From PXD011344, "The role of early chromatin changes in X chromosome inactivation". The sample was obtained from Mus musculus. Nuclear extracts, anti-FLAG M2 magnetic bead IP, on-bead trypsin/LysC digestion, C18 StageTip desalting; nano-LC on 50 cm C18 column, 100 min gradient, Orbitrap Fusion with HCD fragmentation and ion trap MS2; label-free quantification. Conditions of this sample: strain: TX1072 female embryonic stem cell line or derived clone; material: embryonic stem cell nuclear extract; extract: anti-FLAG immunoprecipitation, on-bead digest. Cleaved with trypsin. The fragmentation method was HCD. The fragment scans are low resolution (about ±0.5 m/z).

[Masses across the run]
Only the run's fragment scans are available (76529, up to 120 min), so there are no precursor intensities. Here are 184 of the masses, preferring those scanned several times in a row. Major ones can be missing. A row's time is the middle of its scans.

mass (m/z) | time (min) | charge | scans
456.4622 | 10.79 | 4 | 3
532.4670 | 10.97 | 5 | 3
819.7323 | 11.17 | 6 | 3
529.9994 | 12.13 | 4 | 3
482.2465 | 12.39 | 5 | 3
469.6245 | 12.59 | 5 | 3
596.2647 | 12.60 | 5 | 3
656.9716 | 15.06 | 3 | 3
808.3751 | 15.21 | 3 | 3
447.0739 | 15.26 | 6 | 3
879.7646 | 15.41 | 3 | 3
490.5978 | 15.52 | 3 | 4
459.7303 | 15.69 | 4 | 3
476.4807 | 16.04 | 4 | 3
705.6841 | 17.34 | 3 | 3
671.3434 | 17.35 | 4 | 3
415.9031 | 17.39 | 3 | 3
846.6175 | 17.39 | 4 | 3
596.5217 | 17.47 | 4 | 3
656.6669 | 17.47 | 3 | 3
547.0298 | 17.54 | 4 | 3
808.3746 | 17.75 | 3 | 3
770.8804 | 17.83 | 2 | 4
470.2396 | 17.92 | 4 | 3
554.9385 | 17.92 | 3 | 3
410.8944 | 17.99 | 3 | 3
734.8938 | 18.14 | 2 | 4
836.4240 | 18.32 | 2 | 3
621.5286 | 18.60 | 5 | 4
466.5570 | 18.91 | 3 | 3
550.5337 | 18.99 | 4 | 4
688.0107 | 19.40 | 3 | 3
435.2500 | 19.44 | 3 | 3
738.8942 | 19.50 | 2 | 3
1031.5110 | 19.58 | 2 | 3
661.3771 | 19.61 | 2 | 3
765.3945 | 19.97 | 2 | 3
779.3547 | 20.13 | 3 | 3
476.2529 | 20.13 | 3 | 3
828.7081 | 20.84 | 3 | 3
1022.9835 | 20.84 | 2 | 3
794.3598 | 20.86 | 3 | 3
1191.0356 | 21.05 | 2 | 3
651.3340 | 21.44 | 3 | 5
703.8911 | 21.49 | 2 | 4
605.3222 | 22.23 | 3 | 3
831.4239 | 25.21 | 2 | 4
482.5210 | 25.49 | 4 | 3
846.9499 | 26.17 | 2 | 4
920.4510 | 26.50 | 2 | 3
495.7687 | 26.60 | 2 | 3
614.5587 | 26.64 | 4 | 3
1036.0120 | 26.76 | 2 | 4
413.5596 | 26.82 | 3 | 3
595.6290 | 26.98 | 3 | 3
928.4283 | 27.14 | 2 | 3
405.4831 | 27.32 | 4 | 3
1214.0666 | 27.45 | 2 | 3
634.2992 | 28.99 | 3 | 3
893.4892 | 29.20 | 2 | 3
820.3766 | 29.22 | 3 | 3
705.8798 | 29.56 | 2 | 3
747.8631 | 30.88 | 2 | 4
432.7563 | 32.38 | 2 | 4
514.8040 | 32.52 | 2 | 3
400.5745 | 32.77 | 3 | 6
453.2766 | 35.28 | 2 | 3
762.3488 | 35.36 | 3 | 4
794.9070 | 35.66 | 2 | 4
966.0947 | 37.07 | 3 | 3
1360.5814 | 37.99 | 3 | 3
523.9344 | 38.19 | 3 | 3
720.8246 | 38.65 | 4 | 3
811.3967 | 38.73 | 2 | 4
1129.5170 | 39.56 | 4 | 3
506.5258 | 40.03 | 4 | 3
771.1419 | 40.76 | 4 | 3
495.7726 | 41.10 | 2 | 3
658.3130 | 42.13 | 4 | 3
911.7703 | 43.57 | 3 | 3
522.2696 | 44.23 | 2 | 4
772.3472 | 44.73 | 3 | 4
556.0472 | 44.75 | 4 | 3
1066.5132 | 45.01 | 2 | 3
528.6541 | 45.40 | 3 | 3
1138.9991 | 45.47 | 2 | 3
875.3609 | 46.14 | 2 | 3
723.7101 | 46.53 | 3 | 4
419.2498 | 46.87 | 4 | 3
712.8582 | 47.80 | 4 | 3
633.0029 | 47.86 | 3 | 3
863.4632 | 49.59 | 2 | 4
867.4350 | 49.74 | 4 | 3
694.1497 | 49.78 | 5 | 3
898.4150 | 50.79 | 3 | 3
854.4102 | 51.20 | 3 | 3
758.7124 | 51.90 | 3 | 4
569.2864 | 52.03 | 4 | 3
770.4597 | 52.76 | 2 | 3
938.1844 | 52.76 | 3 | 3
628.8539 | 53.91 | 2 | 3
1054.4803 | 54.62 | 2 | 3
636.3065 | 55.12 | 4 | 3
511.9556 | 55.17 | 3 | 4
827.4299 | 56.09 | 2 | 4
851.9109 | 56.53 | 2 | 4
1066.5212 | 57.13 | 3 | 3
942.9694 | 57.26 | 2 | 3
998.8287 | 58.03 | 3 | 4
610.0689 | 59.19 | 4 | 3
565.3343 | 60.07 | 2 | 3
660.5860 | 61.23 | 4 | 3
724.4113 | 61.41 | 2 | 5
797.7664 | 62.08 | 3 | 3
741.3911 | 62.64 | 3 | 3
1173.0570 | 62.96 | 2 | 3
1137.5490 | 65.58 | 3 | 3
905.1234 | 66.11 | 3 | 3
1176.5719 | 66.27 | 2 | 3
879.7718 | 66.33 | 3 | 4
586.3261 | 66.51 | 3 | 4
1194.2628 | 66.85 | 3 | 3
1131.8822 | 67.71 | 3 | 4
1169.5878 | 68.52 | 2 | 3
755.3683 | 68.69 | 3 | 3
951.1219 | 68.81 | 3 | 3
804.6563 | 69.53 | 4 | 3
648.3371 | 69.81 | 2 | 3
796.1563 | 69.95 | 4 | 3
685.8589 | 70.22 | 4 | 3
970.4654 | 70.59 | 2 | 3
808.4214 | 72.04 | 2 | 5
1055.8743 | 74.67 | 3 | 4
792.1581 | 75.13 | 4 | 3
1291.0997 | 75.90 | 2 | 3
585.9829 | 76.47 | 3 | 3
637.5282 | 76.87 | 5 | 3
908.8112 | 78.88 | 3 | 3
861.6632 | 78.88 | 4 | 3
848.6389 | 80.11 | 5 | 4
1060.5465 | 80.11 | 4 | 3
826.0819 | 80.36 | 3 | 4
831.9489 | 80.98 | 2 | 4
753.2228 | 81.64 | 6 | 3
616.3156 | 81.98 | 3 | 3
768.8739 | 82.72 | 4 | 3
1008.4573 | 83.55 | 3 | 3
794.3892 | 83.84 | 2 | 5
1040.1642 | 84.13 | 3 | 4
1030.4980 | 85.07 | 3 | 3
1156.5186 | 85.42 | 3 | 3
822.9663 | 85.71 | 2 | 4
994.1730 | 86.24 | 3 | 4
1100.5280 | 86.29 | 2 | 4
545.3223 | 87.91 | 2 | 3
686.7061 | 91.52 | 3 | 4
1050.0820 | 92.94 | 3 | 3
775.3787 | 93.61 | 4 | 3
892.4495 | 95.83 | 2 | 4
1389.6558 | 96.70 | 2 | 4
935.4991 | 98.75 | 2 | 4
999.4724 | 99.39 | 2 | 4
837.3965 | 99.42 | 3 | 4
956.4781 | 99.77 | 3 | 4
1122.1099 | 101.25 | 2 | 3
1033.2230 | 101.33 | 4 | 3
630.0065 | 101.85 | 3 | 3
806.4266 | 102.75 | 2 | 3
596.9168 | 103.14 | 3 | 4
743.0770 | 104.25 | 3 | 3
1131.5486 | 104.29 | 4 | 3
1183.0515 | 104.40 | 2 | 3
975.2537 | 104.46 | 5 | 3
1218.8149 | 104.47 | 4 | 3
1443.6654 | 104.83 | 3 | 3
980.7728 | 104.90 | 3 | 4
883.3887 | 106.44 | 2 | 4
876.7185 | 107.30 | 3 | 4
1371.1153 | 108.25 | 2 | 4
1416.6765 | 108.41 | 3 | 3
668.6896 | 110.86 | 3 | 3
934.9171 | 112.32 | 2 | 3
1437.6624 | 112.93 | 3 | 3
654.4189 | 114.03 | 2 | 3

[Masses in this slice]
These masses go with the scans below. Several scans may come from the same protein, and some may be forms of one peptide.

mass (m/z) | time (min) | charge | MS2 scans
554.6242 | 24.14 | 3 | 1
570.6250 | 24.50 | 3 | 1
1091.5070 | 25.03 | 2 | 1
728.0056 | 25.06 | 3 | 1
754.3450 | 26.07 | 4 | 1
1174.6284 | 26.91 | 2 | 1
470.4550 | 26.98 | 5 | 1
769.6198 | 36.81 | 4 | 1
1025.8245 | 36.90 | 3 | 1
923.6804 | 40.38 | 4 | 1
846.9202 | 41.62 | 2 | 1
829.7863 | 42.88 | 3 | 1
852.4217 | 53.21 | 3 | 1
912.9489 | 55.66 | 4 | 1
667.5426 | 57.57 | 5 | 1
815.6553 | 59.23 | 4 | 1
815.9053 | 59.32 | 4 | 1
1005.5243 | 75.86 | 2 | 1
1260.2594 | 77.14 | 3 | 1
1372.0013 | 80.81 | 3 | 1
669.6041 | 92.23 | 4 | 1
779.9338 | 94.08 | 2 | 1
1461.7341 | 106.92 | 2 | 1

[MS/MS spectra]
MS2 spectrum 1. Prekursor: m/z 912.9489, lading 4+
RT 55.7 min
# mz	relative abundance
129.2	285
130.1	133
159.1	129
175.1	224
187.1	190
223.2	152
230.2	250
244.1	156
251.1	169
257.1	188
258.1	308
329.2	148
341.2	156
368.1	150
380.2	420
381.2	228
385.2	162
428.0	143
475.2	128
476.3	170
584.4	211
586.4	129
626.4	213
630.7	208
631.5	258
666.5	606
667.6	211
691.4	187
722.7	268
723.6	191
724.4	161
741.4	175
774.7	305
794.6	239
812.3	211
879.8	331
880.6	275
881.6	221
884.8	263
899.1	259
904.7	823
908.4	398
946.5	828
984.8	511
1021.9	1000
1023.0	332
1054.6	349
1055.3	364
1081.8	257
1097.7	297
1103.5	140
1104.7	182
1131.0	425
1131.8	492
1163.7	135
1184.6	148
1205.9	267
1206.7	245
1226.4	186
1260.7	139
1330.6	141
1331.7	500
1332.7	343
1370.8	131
Likeliest peptide: no peptide assigned

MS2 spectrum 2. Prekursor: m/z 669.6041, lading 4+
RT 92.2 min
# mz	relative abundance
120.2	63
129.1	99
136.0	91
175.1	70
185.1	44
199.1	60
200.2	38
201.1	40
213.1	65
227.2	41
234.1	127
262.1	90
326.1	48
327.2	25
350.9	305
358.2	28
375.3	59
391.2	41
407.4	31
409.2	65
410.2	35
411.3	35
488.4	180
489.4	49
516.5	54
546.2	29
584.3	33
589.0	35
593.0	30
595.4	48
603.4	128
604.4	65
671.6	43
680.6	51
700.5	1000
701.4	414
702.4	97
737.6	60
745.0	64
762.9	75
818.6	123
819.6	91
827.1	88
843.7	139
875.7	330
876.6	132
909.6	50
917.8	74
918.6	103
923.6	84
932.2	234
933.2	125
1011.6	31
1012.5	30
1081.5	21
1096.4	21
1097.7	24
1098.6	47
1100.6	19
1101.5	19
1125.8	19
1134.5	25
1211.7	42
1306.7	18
Likeliest peptide: NFFNELSHKGNAIYNLLPDIISR (confidence 0.99)
Explained peaks:
mz,ion
175.1,y1
375.3,y3
488.4,y4
603.4,y5
700.5,y6
350.9,y6 2+
407.4,y7 2+
843.7,y15 2+
409.2,b3
818.6,b14 2+
875.7,b15 2+
932.2,b16 2+
909.6,y8-NH3
391.2,b3-H2O
234.1,a2
262.1,b2 or y2
120.2,imm. F
136.0,imm. Y
489.4,y4 13C
604.4,y5 13C
701.4,y6 13C

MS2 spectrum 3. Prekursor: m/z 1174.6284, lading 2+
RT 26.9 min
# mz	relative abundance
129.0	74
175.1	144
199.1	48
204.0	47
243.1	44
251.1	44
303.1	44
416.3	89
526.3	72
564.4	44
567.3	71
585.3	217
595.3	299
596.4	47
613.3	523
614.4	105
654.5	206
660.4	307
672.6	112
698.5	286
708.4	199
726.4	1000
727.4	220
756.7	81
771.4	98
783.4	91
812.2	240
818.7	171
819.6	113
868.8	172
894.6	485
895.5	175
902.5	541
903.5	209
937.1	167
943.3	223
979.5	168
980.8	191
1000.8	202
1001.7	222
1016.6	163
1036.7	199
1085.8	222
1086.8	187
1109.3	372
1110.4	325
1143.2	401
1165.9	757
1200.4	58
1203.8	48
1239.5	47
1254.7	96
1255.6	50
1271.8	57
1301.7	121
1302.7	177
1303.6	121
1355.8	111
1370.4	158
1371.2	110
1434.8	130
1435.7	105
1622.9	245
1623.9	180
Likeliest peptide: SLSTSHLPGLTTHNNKPFIQR (confidence 0.99)
Explained peaks:
mz,ion
175.1,y1
303.1,y2
416.3,y3
660.4,y5
902.5,y7
1016.6,y8
1254.7,y10
1355.8,y11
1622.9,y14
812.2,y14 2+
868.8,y15 2+
937.1,y16 2+
980.8,y17 2+
613.3,b6
726.4,b7
771.4,y6-NH3
595.3,b6-H2O
708.4,b7-H2O
585.3,a6
698.5,a7
1165.9,prec-H2O 2+
596.4,b6-H2O 13C
614.4,b6 13C
727.4,b7 13C
903.5,y7 13C
1255.6,y10 13C
1623.9,y14 13C

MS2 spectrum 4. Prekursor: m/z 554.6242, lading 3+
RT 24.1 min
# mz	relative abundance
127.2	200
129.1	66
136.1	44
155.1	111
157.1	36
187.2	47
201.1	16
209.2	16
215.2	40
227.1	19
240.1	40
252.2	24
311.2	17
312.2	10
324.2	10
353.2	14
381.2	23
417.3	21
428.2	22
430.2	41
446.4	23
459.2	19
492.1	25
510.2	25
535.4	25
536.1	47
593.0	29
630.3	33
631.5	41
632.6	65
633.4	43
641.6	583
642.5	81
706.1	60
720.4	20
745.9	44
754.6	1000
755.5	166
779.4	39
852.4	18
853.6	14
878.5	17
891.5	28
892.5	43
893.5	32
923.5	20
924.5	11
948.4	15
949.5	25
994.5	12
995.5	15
Likeliest peptide: GPPEPPVRSDSLPASR (confidence 0.90)
Explained peaks:
mz,ion
430.2,y4
630.3,y6
593.0,y11 2+
641.6,y12 2+
706.1,y13 2+
754.6,y14 2+
155.1,b2
252.2,b3
381.2,b4
157.1,y1-H2O
127.2,a2

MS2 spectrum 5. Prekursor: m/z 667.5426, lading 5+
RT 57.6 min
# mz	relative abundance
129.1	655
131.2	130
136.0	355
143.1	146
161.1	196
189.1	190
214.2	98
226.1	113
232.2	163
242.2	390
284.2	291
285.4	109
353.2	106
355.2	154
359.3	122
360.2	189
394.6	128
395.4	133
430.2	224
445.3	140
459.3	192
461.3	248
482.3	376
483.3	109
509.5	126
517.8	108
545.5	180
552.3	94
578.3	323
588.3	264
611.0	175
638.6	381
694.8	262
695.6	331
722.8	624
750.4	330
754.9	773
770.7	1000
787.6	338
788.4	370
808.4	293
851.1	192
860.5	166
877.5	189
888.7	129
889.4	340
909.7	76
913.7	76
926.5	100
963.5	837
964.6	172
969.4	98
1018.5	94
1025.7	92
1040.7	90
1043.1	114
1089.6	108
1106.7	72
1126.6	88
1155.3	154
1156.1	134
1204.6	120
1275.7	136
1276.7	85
Likeliest peptide: STLQQLLKLPQEEGDHQIADAETAEEVKGR (confidence 0.99)
Explained peaks:
mz,ion
232.2,y2
360.2,y3
459.3,y4
588.3,y5
359.3,y6 2+
788.4,y7
889.4,y8
445.3,y8 2+
1018.5,y9
1089.6,y10
545.5,y10 2+
1204.6,y11
1275.7,y12
638.6,y12 2+
913.7,y17 2+
695.6,y19 3+
1106.7,y20 2+
1155.3,y21 2+
770.7,y21 3+
851.1,y23 3+
888.7,y24 3+
926.5,y25 3+
189.1,b2
430.2,b4
1025.7,b9
754.9,b13 2+
909.7,b16 2+
214.2,y2-H2O
284.2,b3-H2O
161.1,a2
1276.7,y12 13C

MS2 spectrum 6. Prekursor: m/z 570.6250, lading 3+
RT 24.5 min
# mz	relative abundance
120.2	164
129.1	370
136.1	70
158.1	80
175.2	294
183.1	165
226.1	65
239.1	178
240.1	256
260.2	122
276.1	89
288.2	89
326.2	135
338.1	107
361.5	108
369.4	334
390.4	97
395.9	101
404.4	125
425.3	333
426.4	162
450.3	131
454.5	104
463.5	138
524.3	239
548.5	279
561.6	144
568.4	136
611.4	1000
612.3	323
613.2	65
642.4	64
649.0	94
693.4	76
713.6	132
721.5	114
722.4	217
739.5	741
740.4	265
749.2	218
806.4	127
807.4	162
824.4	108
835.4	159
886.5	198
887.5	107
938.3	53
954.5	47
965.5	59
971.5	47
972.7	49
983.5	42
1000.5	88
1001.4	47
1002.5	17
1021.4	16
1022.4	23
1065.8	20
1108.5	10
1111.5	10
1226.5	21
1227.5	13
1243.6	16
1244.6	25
Likeliest peptide: QKPIDQNFQSVSYR (confidence 0.99)
Explained peaks:
mz,ion
175.2,y1
338.1,y2
425.3,y3
524.3,y4
611.4,y5
739.5,y6
886.5,y7
1000.5,y8
1243.6,y10
129.1,b2 2+
824.4,b7
971.5,b8
158.1,y1-NH3
721.5,y6-H2O
722.4,y6-NH3
983.5,y8-NH3
1226.5,y10-NH3
239.1,b2-H2O
240.1,b2-NH3
450.3,b4-NH3
693.4,b6-NH3
806.4,b7-H2O
807.4,b7-NH3
954.5,b8-NH3
326.2,a3
120.2,imm. F
136.1,imm. Y
612.3,y5 13C
740.4,y6 13C
887.5,y7 13C
1001.4,y8 13C
1227.5,y10-NH3 13C

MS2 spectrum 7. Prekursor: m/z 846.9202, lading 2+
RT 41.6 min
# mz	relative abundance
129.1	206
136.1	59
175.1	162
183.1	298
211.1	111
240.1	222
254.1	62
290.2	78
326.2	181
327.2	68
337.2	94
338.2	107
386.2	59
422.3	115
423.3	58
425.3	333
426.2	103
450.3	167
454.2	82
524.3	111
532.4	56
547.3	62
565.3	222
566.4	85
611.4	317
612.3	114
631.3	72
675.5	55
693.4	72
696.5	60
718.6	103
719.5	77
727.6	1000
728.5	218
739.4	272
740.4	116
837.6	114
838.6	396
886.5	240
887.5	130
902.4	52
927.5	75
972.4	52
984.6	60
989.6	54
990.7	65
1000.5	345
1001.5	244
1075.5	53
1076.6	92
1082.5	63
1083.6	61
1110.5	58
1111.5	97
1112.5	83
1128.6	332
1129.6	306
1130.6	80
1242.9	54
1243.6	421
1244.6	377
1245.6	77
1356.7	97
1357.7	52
Against scan 6, this peptide measures about 17.03 Da lighter. The peaks in common include scan 6's y2, y3, y4, y5, y6, y7, y8 and y10.
Likeliest peptide: (pyro)-QKPIDQNFQSVSYR (confidence 0.99)
Explained peaks:
mz,ion
175.1,y1
338.2,y2
425.3,y3
524.3,y4
611.4,y5
739.4,y6
886.5,y7
1000.5,y8
1128.6,y9
1243.6,y10
1356.7,y11
727.6,y12 2+
240.1,b2
337.2,b3
450.3,b4
565.3,b5
693.4,b6
1082.5,b9
1110.5,y9-H2O
1111.5,y9-NH3
547.3,b5-H2O
422.3,a4
136.1,imm. Y
426.2,y3 13C
566.4,b5 13C
612.3,y5 13C
740.4,y6 13C
887.5,y7 13C
1001.5,y8 13C
1112.5,y9-NH3 13C
1244.6,y10 13C
1357.7,y11 13C

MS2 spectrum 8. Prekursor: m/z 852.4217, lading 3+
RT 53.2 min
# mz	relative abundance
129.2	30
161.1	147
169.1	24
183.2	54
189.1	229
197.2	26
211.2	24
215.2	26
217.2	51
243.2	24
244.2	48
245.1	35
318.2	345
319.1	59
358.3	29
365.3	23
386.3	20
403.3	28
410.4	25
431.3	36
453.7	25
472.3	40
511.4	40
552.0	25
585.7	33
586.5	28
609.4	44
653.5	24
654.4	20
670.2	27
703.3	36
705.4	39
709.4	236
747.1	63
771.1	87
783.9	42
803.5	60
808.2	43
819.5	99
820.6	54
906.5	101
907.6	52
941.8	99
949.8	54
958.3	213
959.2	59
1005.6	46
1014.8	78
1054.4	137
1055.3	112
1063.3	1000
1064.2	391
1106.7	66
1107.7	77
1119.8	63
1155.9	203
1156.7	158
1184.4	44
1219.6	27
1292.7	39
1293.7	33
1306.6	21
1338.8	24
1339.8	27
Likeliest peptide: GMELPIGQDGHQWTVSPLHNNPK (confidence 0.99)
Explained peaks:
mz,ion
244.2,y2
358.3,y3
472.3,y4
609.4,y5
819.5,y7
410.4,y7 2+
906.5,y8
1005.6,y9
1106.7,y10
1292.7,y11
958.3,y17 2+
1014.8,y18 2+
1063.3,y19 2+
709.4,y19 3+
1119.8,y20 2+
1184.4,y21 2+
189.1,b2
318.2,b3
431.3,b4
129.2,y1-H2O
1054.4,y19-H2O 2+
161.1,a2
403.3,a4
820.6,y7 13C
907.6,y8 13C
1293.7,y11 13C

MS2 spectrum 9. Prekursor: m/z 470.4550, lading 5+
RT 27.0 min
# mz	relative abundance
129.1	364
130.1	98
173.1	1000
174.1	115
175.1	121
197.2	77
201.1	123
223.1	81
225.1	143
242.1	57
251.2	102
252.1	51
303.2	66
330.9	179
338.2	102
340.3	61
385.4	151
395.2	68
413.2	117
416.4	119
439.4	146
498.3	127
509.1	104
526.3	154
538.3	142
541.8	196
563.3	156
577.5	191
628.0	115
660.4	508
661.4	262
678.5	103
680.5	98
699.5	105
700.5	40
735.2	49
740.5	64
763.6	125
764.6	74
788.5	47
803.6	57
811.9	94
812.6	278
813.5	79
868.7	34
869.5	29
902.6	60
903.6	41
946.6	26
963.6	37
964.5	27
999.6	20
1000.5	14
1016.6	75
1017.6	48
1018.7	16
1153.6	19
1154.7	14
Same neutral mass as scan 3, in a different charge state and at about the same time. Shared peaks include that scan's y1, y2, y3, y5, y7, y8, y14 2+ and y15 2+.
Likeliest peptide: SLSTSHLPGLTTHNNKPFIQR (confidence 0.99)
Explained peaks:
mz,ion
175.1,y1
303.2,y2
416.4,y3
563.3,y4
660.4,y5
330.9,y5 2+
788.5,y6
902.6,y7
1016.6,y8
1153.6,y9
577.5,y9 2+
628.0,y10 2+
678.5,y11 2+
735.2,y12 2+
763.6,y13 2+
811.9,y14 2+
541.8,y14 3+
868.7,y15 2+
201.1,b2
999.6,y8-NH3
173.1,a2
661.4,y5 13C
903.6,y7 13C
1000.5,y8-NH3 13C
1017.6,y8 13C
1154.7,y9 13C

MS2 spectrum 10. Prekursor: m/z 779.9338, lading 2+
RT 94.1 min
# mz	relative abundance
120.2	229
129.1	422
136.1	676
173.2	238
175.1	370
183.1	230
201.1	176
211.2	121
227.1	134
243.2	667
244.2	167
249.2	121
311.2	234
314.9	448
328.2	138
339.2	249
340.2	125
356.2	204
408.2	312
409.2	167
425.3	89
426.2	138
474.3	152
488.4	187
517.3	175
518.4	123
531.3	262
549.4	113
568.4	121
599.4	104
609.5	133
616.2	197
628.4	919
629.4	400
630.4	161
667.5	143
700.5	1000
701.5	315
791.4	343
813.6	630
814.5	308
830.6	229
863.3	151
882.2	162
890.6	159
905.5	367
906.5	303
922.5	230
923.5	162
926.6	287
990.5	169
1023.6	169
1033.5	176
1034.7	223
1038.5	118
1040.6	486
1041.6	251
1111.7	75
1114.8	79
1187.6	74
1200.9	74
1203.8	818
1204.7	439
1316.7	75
Compared with scan 2, this peptide measures about 1116.53 Da lighter. Recurring here: that scan's y1, y4 and y6.
Likeliest peptide: GNAIYNLLPDIISR (confidence 0.98)
Explained peaks:
mz,ion
175.1,y1
488.4,y4
700.5,y6
813.6,y7
926.6,y8
1040.6,y9
1203.8,y10
1316.7,y11
243.2,b3
356.2,b4
1023.6,y9-NH3
339.2,b4-NH3
616.2,b6-NH3
328.2,a4
136.1,imm. Y
701.5,y6 13C
814.5,y7 13C
1041.6,y9 13C
1204.7,y10 13C

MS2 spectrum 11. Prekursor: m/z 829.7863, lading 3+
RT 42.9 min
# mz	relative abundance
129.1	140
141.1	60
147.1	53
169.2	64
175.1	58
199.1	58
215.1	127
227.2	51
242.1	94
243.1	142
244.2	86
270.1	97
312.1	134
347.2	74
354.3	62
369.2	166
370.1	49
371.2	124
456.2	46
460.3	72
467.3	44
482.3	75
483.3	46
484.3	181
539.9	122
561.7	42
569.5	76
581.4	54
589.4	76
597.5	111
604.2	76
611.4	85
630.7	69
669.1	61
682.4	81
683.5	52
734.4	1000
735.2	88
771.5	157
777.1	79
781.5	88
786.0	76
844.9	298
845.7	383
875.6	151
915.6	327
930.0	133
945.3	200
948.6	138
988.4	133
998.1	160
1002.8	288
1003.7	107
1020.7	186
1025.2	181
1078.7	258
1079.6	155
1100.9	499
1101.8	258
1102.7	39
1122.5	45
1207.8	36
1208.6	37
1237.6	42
Likeliest peptide: ASEPVDSLPQKEKPGLETVLPPR (confidence 0.99)
Explained peaks:
mz,ion
175.1,y1
369.2,y3
482.3,y4
682.4,y6
1078.7,y10
539.9,y10 2+
604.2,y11 2+
844.9,y15 2+
1002.8,y18 2+
1100.9,y20 2+
734.4,y20 3+
1208.6,y22 2+
484.3,b5
141.1,b2-H2O
270.1,b3-H2O
781.5,b8-H2O
771.5,a8 or y21-H2O 3+
370.1,y3 13C
1079.6,y10 13C

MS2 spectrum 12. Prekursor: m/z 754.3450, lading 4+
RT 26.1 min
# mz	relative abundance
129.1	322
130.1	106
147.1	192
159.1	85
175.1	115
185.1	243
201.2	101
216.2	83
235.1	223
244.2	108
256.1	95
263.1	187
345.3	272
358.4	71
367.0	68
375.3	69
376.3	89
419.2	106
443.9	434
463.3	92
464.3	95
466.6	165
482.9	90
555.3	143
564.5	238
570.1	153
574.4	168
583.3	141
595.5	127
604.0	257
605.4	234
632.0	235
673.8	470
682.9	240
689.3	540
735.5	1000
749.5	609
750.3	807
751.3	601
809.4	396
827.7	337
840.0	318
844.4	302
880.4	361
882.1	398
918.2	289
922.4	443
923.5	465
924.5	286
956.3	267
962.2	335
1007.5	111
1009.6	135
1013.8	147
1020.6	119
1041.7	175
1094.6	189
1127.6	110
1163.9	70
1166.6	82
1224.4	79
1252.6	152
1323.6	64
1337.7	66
Likeliest peptide: DFLSAHKIVDHTEASEEGDNEPKECGR via the M+1 peak (confidence 0.90)
Explained peaks:
mz,ion
175.1,y1
464.3,y4
689.3,y6
345.3,y6 2+
827.7,y22 3+
880.4,y24 3+
263.1,b2
376.3,b3
463.3,b4
682.9,b12 2+
1041.7,b19 2+
1163.9,y21-NH3 2+
882.1,b16-H2O 2+
235.1,a2

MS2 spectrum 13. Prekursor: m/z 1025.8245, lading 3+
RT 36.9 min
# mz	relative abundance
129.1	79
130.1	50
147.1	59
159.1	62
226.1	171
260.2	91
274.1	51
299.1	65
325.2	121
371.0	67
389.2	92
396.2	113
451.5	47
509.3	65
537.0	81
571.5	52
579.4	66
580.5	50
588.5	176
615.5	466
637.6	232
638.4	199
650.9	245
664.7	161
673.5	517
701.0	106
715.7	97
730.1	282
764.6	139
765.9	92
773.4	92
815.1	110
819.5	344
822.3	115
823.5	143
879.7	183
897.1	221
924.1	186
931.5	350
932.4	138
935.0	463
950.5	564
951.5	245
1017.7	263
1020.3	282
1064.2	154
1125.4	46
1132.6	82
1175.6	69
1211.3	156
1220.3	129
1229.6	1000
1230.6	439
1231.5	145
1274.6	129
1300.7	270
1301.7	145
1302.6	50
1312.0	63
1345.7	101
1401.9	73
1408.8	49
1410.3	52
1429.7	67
Likeliest peptide: WSPEHNAQPQVALSTEAPSNPDDSKELK (confidence 0.98)
Explained peaks:
mz,ion
147.1,y1
260.2,y2
389.2,y3
931.5,y8
1132.6,y10
1229.6,y11
615.5,y11 2+
1300.7,y12
650.9,y12 2+
1429.7,y13
765.9,y14 2+
1220.3,y23 2+
1401.9,y26 2+
935.0,y26 3+
274.1,b2
822.3,b7
950.5,b8
1175.6,b10
588.5,b10 2+
1274.6,b11
1345.7,b12
673.5,b12 2+
730.1,b13 2+
773.4,b14 2+
924.1,b17 2+
1408.8,b26 2+
129.1,y1-H2O
1211.3,y23-H2O 2+
764.6,b14-H2O 2+
815.1,b15-H2O 2+
951.5,b8 13C
1230.6,y11 13C
1301.7,y12 13C

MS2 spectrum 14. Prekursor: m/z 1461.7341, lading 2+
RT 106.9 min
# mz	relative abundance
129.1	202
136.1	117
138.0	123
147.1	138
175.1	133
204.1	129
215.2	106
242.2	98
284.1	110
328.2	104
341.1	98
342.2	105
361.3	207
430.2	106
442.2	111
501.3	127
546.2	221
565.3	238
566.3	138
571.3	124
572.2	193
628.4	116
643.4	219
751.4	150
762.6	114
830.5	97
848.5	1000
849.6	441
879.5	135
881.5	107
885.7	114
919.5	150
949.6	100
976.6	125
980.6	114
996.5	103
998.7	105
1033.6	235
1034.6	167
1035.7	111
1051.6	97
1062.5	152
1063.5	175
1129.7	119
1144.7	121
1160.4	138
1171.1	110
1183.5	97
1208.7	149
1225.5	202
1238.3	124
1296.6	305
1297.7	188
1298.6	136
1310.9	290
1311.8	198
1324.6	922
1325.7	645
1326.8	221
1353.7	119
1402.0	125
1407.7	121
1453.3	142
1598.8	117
Likeliest peptide: (ac)-MESRPGSFQYVPVQLQGGAPWGFTLK (confidence 0.99)
Explained peaks:
mz,ion
147.1,y1
361.3,y3
565.3,y5
751.4,y6
848.5,y7
919.5,y8
976.6,y9
1033.6,y10
1598.8,y15
1310.9,y24 2+
546.2,b4
643.4,b5
1062.5,b9
1225.5,b10
1324.6,b11
881.5,b15 2+
129.1,y1-H2O
242.2,y2-H2O
830.5,y7-H2O
1144.7,y11-NH3
1296.6,a11
136.1,imm. Y
849.6,y7 13C
1034.6,y10 13C
1325.7,b11 13C

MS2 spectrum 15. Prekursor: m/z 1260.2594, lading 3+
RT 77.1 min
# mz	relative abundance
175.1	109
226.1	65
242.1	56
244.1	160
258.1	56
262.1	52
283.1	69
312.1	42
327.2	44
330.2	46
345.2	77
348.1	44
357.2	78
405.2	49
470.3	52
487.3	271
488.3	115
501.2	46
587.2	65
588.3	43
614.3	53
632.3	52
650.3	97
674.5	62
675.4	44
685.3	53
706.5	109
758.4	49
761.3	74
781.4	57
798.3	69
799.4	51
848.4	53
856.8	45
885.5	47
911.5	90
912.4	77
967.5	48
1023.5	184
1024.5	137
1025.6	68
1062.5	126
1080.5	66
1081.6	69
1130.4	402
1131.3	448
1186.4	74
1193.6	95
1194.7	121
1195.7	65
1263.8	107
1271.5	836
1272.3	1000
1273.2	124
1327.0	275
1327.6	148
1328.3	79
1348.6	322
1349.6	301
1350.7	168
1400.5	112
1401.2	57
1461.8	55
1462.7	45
Likeliest peptide: SSSIGSMESLEQPGQPTYEGHLLPIDQN(deam)MYPSQR via the M+1 peak (confidence 0.45); SSSIGSMESLEQPGQPTYEGHLLPIDQNMYPSQR via the M+2 peak (confidence 0.30); SSSIGSMESLEQPGQPTYEGHLLPIDQ(deam)NMYPSQR via the M+1 peak (confidence 0.10); something else (confidence 0.15)
The extra dalton could be deamidation or an isotope peak.
Explained peaks under the best match:
mz,ion
487.3,y4
781.4,y6
1024.5,y8
1349.6,y11
885.5,y15 2+
1130.4,y19 2+
1194.7,y20 2+
1271.5,y22 2+
1400.5,y24 2+
262.1,b3
1263.8,b24 2+
470.3,y4-NH3
244.1,b3-H2O
357.2,b4-H2O
501.2,b6-H2O
761.3,b8-H2O
1080.5,a11
175.1,b2 or y1
650.3,y5 or b7
1327.0,y23-H2O 2+ or y23-NH3 2+
488.3,y4 13C
1025.6,y8 13C
1350.7,y11 13C

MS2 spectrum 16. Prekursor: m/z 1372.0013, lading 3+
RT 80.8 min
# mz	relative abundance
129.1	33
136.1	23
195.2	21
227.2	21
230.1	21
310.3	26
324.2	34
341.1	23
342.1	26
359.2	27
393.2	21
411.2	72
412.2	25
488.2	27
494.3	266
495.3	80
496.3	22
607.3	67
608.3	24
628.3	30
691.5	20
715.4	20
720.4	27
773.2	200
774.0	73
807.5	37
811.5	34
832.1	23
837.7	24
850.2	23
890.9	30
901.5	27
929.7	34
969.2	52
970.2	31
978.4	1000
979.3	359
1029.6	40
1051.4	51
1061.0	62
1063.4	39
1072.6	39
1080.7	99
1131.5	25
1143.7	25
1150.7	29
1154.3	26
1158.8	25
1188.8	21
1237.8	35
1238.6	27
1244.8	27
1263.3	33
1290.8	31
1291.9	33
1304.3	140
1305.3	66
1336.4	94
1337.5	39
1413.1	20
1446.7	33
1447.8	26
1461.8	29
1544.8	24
Likeliest peptide: SKGPLSQLCDTNEAVEETQEPPESPPLSASNASLLPSYK (confidence 0.90)
Explained peaks:
mz,ion
310.3,y2
494.3,y4
607.3,y5
720.4,y6
807.5,y7
1150.7,y11
1237.8,y12
1544.8,y15
773.2,y15 2+
929.7,y18 2+
978.4,y19 2+
811.5,b8
1029.6,b10
901.5,b17 2+
1080.7,b20 2+
129.1,y1-H2O
136.1,imm. Y
495.3,y4 13C
608.3,y5 13C
1238.6,y12 13C

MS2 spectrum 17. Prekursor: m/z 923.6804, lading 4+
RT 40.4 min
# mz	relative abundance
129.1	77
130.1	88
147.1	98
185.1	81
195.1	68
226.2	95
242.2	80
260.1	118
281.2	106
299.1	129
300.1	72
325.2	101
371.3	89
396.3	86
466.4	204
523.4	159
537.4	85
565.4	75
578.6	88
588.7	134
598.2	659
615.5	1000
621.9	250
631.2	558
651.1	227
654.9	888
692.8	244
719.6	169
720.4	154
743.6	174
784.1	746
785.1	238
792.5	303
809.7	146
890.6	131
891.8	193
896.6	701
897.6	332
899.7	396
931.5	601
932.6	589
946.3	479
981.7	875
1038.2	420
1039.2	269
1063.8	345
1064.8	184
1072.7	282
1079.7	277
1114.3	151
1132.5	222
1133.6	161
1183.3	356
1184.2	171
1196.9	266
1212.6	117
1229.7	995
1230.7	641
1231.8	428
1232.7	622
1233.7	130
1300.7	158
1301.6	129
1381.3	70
Against scan 13, this peptide measures about 616.24 Da heavier. Shared peaks include scan 13's y1, y2, y8, y10, y11, y11 2+, y12 and y12 2+. Shifted by that mass, divided by the ion's charge: that scan's b10 2+ to 896.6 (b14 2+ here), b12 2+ to 981.7 (b16 2+ here), b13 2+ to 1038.2 (b17 2+ here).
Likeliest peptide: GHWRWS(ph)PEHNAQPQVALSTEAPSNPDDSKELK (confidence 0.85); something else (confidence 0.15)
Explained peaks:
mz,ion
147.1,y1
260.1,y2
719.6,y6
931.5,y8
466.4,y8 2+
523.4,y9 2+
1132.5,y10
1229.7,y11
615.5,y11 2+
1300.7,y12
651.1,y12 2+
809.7,y15 2+
1063.8,y20 2+
195.1,b2
537.4,b4
784.1,b12 2+
896.6,b14 2+
946.3,b15 2+
981.7,b16 2+
654.9,b16 3+
1038.2,b17 2+
1196.9,b20 2+
129.1,y1-H2O
130.1,y1-NH3
242.2,y2-H2O
371.3,y3-H2O
578.6,b9-H3PO4 2+
565.4,b14-H3PO4 3+
1072.7,b18-H2O 2+
1183.3,b21-H3PO4 2+
1212.6,y11-NH3 or y31 3+
1133.6,y10 13C
1230.7,y11 13C
1301.6,y12 13C

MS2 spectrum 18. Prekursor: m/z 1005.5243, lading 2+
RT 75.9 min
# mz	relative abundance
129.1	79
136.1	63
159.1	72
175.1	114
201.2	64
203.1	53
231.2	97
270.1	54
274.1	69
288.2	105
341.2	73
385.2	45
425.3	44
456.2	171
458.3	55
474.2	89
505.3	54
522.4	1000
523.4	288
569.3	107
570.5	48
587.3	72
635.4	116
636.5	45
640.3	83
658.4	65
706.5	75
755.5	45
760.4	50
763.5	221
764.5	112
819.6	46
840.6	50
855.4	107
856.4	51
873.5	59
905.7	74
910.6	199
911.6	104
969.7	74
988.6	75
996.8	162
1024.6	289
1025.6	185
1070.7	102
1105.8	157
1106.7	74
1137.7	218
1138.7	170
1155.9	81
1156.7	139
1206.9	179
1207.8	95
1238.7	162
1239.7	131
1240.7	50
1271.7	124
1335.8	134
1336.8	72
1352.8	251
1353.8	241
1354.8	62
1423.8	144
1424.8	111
Likeliest peptide: EASADLANTLNFGAIPHLR (confidence 0.99)
Explained peaks:
mz,ion
175.1,y1
425.3,y3
522.4,y4
635.4,y5
706.5,y6
763.5,y7
910.6,y8
1024.6,y9
1137.7,y10
1238.7,y11
1352.8,y12
1423.8,y13
905.7,y17 2+
201.2,b2
474.2,b5
587.3,b6
658.4,b7
873.5,b9
505.3,y4-NH3
1335.8,y12-NH3
270.1,b3-H2O
341.2,b4-H2O
456.2,b5-H2O
569.3,b6-H2O
640.3,b7-H2O
755.5,b8-NH3
855.4,b9-H2O
288.2,y2 or b3
996.8,prec-H2O 2+
523.4,y4 13C
570.5,b6-H2O 13C
636.5,y5 13C
764.5,y7 13C
911.6,y8 13C
1025.6,y9 13C
1138.7,y10 13C
1239.7,y11 13C
1336.8,y12-NH3 13C
1353.8,y12 13C
1424.8,y13 13C

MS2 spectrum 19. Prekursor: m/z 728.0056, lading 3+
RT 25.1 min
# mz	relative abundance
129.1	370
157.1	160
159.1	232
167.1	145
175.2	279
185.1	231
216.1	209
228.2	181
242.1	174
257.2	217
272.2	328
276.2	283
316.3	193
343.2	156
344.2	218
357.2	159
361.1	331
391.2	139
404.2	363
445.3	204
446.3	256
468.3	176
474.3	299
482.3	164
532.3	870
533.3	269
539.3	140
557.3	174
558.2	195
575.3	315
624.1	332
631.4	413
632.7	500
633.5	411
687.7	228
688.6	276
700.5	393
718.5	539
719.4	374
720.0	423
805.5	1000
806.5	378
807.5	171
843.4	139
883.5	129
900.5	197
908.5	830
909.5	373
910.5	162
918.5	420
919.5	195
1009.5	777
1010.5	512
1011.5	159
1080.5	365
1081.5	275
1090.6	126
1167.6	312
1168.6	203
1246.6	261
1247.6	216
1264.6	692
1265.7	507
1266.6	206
Likeliest peptide: ASSDLTSQQPSATCSSVQQTR (confidence 0.99)
Explained peaks:
mz,ion
175.2,y1
276.2,y2
404.2,y3
532.3,y4
631.4,y5
316.3,y5 2+
718.5,y6
805.5,y7
908.5,y8
1009.5,y9
1080.5,y10
1167.6,y11
1264.6,y12
632.7,y12 2+
159.1,b2
361.1,b4
474.3,b5
575.3,b6
918.5,b9
157.1,y1-H2O
228.2,b3-H2O
343.2,b4-H2O
557.3,b6-H2O
900.5,b9-H2O
446.3,a5
1246.6,y12-H2O or a13
533.3,y4 13C
806.5,y7 13C
909.5,y8 13C
919.5,b9 13C
1010.5,y9 13C
1081.5,y10 13C
1168.6,y11 13C
1265.7,y12 13C

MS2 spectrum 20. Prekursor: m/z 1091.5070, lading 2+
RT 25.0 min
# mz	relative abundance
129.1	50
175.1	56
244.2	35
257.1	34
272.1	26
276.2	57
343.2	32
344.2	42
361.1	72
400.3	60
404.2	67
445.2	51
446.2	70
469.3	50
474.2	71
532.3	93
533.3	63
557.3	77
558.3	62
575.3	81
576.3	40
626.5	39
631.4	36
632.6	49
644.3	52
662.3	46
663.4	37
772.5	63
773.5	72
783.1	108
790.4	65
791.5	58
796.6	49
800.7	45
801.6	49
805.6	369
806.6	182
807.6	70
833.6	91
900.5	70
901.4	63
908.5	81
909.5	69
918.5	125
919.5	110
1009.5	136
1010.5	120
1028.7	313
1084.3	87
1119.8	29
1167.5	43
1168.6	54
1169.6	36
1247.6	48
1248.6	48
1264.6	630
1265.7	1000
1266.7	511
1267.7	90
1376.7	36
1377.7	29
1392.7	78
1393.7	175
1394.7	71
The same neutral mass as scan 19, at another charge and at about the same time. Shared peaks include scan 19's y3, y4, y5, y7, y8, y9, y11 and y12.
Likeliest peptide: ASSDLTSQQPSATCSSVQQTR (confidence 0.99)
Explained peaks:
mz,ion
175.1,y1
276.2,y2
404.2,y3
532.3,y4
631.4,y5
805.6,y7
908.5,y8
1009.5,y9
1167.5,y11
1264.6,y12
1392.7,y13
361.1,b4
474.2,b5
575.3,b6
662.3,b7
790.4,b8
918.5,b9
1377.7,b14
1247.6,y12-NH3
343.2,b4-H2O
344.2,b4-NH3
557.3,b6-H2O
644.3,b7-H2O
772.5,b8-H2O
773.5,b8-NH3
900.5,b9-H2O
446.2,a5
576.3,b6 13C
806.6,y7 13C

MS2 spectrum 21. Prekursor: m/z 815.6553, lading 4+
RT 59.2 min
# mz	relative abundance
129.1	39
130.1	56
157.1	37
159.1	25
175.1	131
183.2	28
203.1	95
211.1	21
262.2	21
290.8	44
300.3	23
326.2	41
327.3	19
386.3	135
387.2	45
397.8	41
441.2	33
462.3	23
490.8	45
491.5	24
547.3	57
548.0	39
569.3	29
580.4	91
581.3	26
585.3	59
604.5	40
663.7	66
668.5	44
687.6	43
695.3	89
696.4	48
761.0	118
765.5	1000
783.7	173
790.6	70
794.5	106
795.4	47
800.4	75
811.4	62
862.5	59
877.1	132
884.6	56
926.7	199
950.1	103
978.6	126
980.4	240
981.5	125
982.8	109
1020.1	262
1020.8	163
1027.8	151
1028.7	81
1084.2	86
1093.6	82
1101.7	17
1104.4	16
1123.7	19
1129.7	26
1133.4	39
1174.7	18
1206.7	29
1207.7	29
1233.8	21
Likeliest peptide: TTPLDDKLMASVHQSQSDVLLGEVDGHPNR (confidence 0.99)
Explained peaks:
mz,ion
175.1,y1
386.3,y3
262.2,y4 2+
580.4,y5
290.8,y5 2+
695.3,y6
794.5,y7
397.8,y7 2+
462.3,y8 2+
980.4,y9
490.8,y9 2+
1093.6,y10
547.3,y10 2+
1206.7,y11
950.1,y26 3+
1020.1,y28 3+
203.1,b2
300.3,b3
884.6,b8
877.1,b16 2+
1027.8,b19 2+
1084.2,b20 2+
1233.8,b23 2+
157.1,y1-H2O
387.2,y3 13C
581.3,y5 13C
696.4,y6 13C
795.4,y7 13C
981.5,y9 13C

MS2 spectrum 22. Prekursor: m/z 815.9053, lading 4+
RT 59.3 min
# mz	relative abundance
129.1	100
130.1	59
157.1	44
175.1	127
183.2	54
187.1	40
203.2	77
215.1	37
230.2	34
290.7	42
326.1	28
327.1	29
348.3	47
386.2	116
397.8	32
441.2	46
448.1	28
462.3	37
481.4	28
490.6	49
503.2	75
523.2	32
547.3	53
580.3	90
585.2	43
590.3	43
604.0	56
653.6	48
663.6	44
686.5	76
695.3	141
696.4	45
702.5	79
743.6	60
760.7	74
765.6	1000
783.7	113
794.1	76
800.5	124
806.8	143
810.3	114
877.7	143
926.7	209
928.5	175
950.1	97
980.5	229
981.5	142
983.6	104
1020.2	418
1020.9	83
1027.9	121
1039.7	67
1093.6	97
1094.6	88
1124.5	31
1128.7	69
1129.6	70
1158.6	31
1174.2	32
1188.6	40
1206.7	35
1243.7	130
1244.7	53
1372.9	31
Likeliest peptide: TTPLDDKLMASVHQSQSDVLLGEVDGHPNR via the M+1 peak (confidence 0.80); something else (confidence 0.20)
Explained peaks:
mz,ion
175.1,y1
386.2,y3
523.2,y4
580.3,y5
290.7,y5 2+
695.3,y6
348.3,y6 2+
397.8,y7 2+
462.3,y8 2+
980.5,y9
1093.6,y10
547.3,y10 2+
1206.7,y11
604.0,y11 2+
950.1,y26 3+
1020.2,y28 3+
203.2,b2
1027.9,b19 2+
157.1,y1-H2O
696.4,y6 13C
981.5,y9 13C

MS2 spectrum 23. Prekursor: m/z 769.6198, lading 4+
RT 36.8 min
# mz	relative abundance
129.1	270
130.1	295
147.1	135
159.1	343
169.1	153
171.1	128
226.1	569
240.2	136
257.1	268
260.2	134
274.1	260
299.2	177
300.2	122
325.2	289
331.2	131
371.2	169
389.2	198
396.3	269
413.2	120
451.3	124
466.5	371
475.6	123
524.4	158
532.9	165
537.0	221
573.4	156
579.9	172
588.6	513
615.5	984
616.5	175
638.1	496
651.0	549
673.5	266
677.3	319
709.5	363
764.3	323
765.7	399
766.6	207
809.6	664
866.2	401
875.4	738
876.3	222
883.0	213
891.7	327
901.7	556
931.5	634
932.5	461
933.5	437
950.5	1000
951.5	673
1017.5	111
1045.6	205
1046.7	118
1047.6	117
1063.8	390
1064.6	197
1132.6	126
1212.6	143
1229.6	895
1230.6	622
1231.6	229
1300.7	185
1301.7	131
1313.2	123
Same neutral mass as scan 13, in a different charge state and at about the same time. Recurring here: that scan's y2, y3, y8, y10, y11, y11 2+, y12 and y12 2+.
Likeliest peptide: WSPEHNAQPQVALSTEAPSNPDDSKELK (confidence 0.99)
Explained peaks:
mz,ion
147.1,y1
260.2,y2
389.2,y3
931.5,y8
466.5,y8 2+
1045.6,y9
1132.6,y10
1229.6,y11
615.5,y11 2+
1300.7,y12
651.0,y12 2+
809.6,y15 2+
866.2,y16 2+
901.7,y17 2+
677.3,y19 3+
1063.8,y20 2+
709.5,y20 3+
274.1,b2
371.2,b3
950.5,b8
475.6,b8 2+
524.4,b9 2+
588.6,b10 2+
638.1,b11 2+
673.5,b12 2+
129.1,y1-H2O
130.1,y1-NH3
1212.6,y11-NH3
159.1,imm. W
932.5,y8 13C
951.5,b8 13C
1046.7,y9 13C
1230.6,y11 13C
1301.7,y12 13C

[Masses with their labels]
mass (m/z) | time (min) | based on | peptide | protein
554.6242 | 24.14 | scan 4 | GPPEPPVRSDSLPASR | Shroom4
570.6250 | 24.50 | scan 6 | QKPIDQNFQSVSYR | Shroom4
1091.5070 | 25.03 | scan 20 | ASSDLTSQQPSATCSSVQQTR | Shroom4
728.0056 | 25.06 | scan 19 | ASSDLTSQQPSATCSSVQQTR | Shroom4
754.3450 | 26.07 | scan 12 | DFLSAHKIVDHTEASEEGDNEPKECGR via the M+1 peak | Shroom4
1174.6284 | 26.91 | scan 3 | SLSTSHLPGLTTHNNKPFIQR | Shroom4
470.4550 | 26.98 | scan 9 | SLSTSHLPGLTTHNNKPFIQR | Shroom4
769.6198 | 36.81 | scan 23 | WSPEHNAQPQVALSTEAPSNPDDSKELK | Shroom4
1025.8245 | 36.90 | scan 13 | WSPEHNAQPQVALSTEAPSNPDDSKELK | Shroom4
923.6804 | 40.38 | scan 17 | GHWRWS(ph)PEHNAQPQVALSTEAPSNPDDSKELK | Shroom4
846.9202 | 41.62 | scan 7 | (pyro)-QKPIDQNFQSVSYR | Shroom4
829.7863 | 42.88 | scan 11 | ASEPVDSLPQKEKPGLETVLPPR | Shroom4
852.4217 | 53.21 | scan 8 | GMELPIGQDGHQWTVSPLHNNPK | Shroom4
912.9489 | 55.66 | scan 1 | unknown | -
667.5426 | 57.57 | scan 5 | STLQQLLKLPQEEGDHQIADAETAEEVKGR | Ncapd2
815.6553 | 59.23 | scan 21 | TTPLDDKLMASVHQSQSDVLLGEVDGHPNR | Shroom4
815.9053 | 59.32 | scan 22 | TTPLDDKLMASVHQSQSDVLLGEVDGHPNR via the M+1 peak (uncertain) | Shroom4, if the peptide is right
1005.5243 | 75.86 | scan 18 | EASADLANTLNFGAIPHLR | Shroom4
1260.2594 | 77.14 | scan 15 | SSSIGSMESLEQPGQPTYEGHLLPIDQN(deam)MYPSQR via the M+1 peak (uncertain) | Shroom4
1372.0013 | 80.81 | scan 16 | SKGPLSQLCDTNEAVEETQEPPESPPLSASNASLLPSYK | Shroom4
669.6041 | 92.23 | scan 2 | NFFNELSHKGNAIYNLLPDIISR | Ncapd2
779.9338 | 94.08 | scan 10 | GNAIYNLLPDIISR | Ncapd2
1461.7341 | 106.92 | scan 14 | (ac)-MESRPGSFQYVPVQLQGGAPWGFTLK | Shroom4

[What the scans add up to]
- Scans 2, 5 and 10: 3 peptides of Condensin complex subunit 1 (Ncapd2, Q8K2Z4). These scans cover residues 488-517 and 1141-1163 of its 1392 residues.
- Scans 3, 4, 6, 7, 8, 9, 11, 12, 13, 14, 15, 16, 17, 18, 19, 20, 21 and 23: 14 peptides of Protein Shroom4 (Shroom4, Q1W617). These scans cover residues 1-26, 153-186, 272-287, 298-320, 386-404, 434-456, 478-507, 511-558, 599-637, 717-748 and 776-810 of its 1475 residues. Scan 22 may belong here too.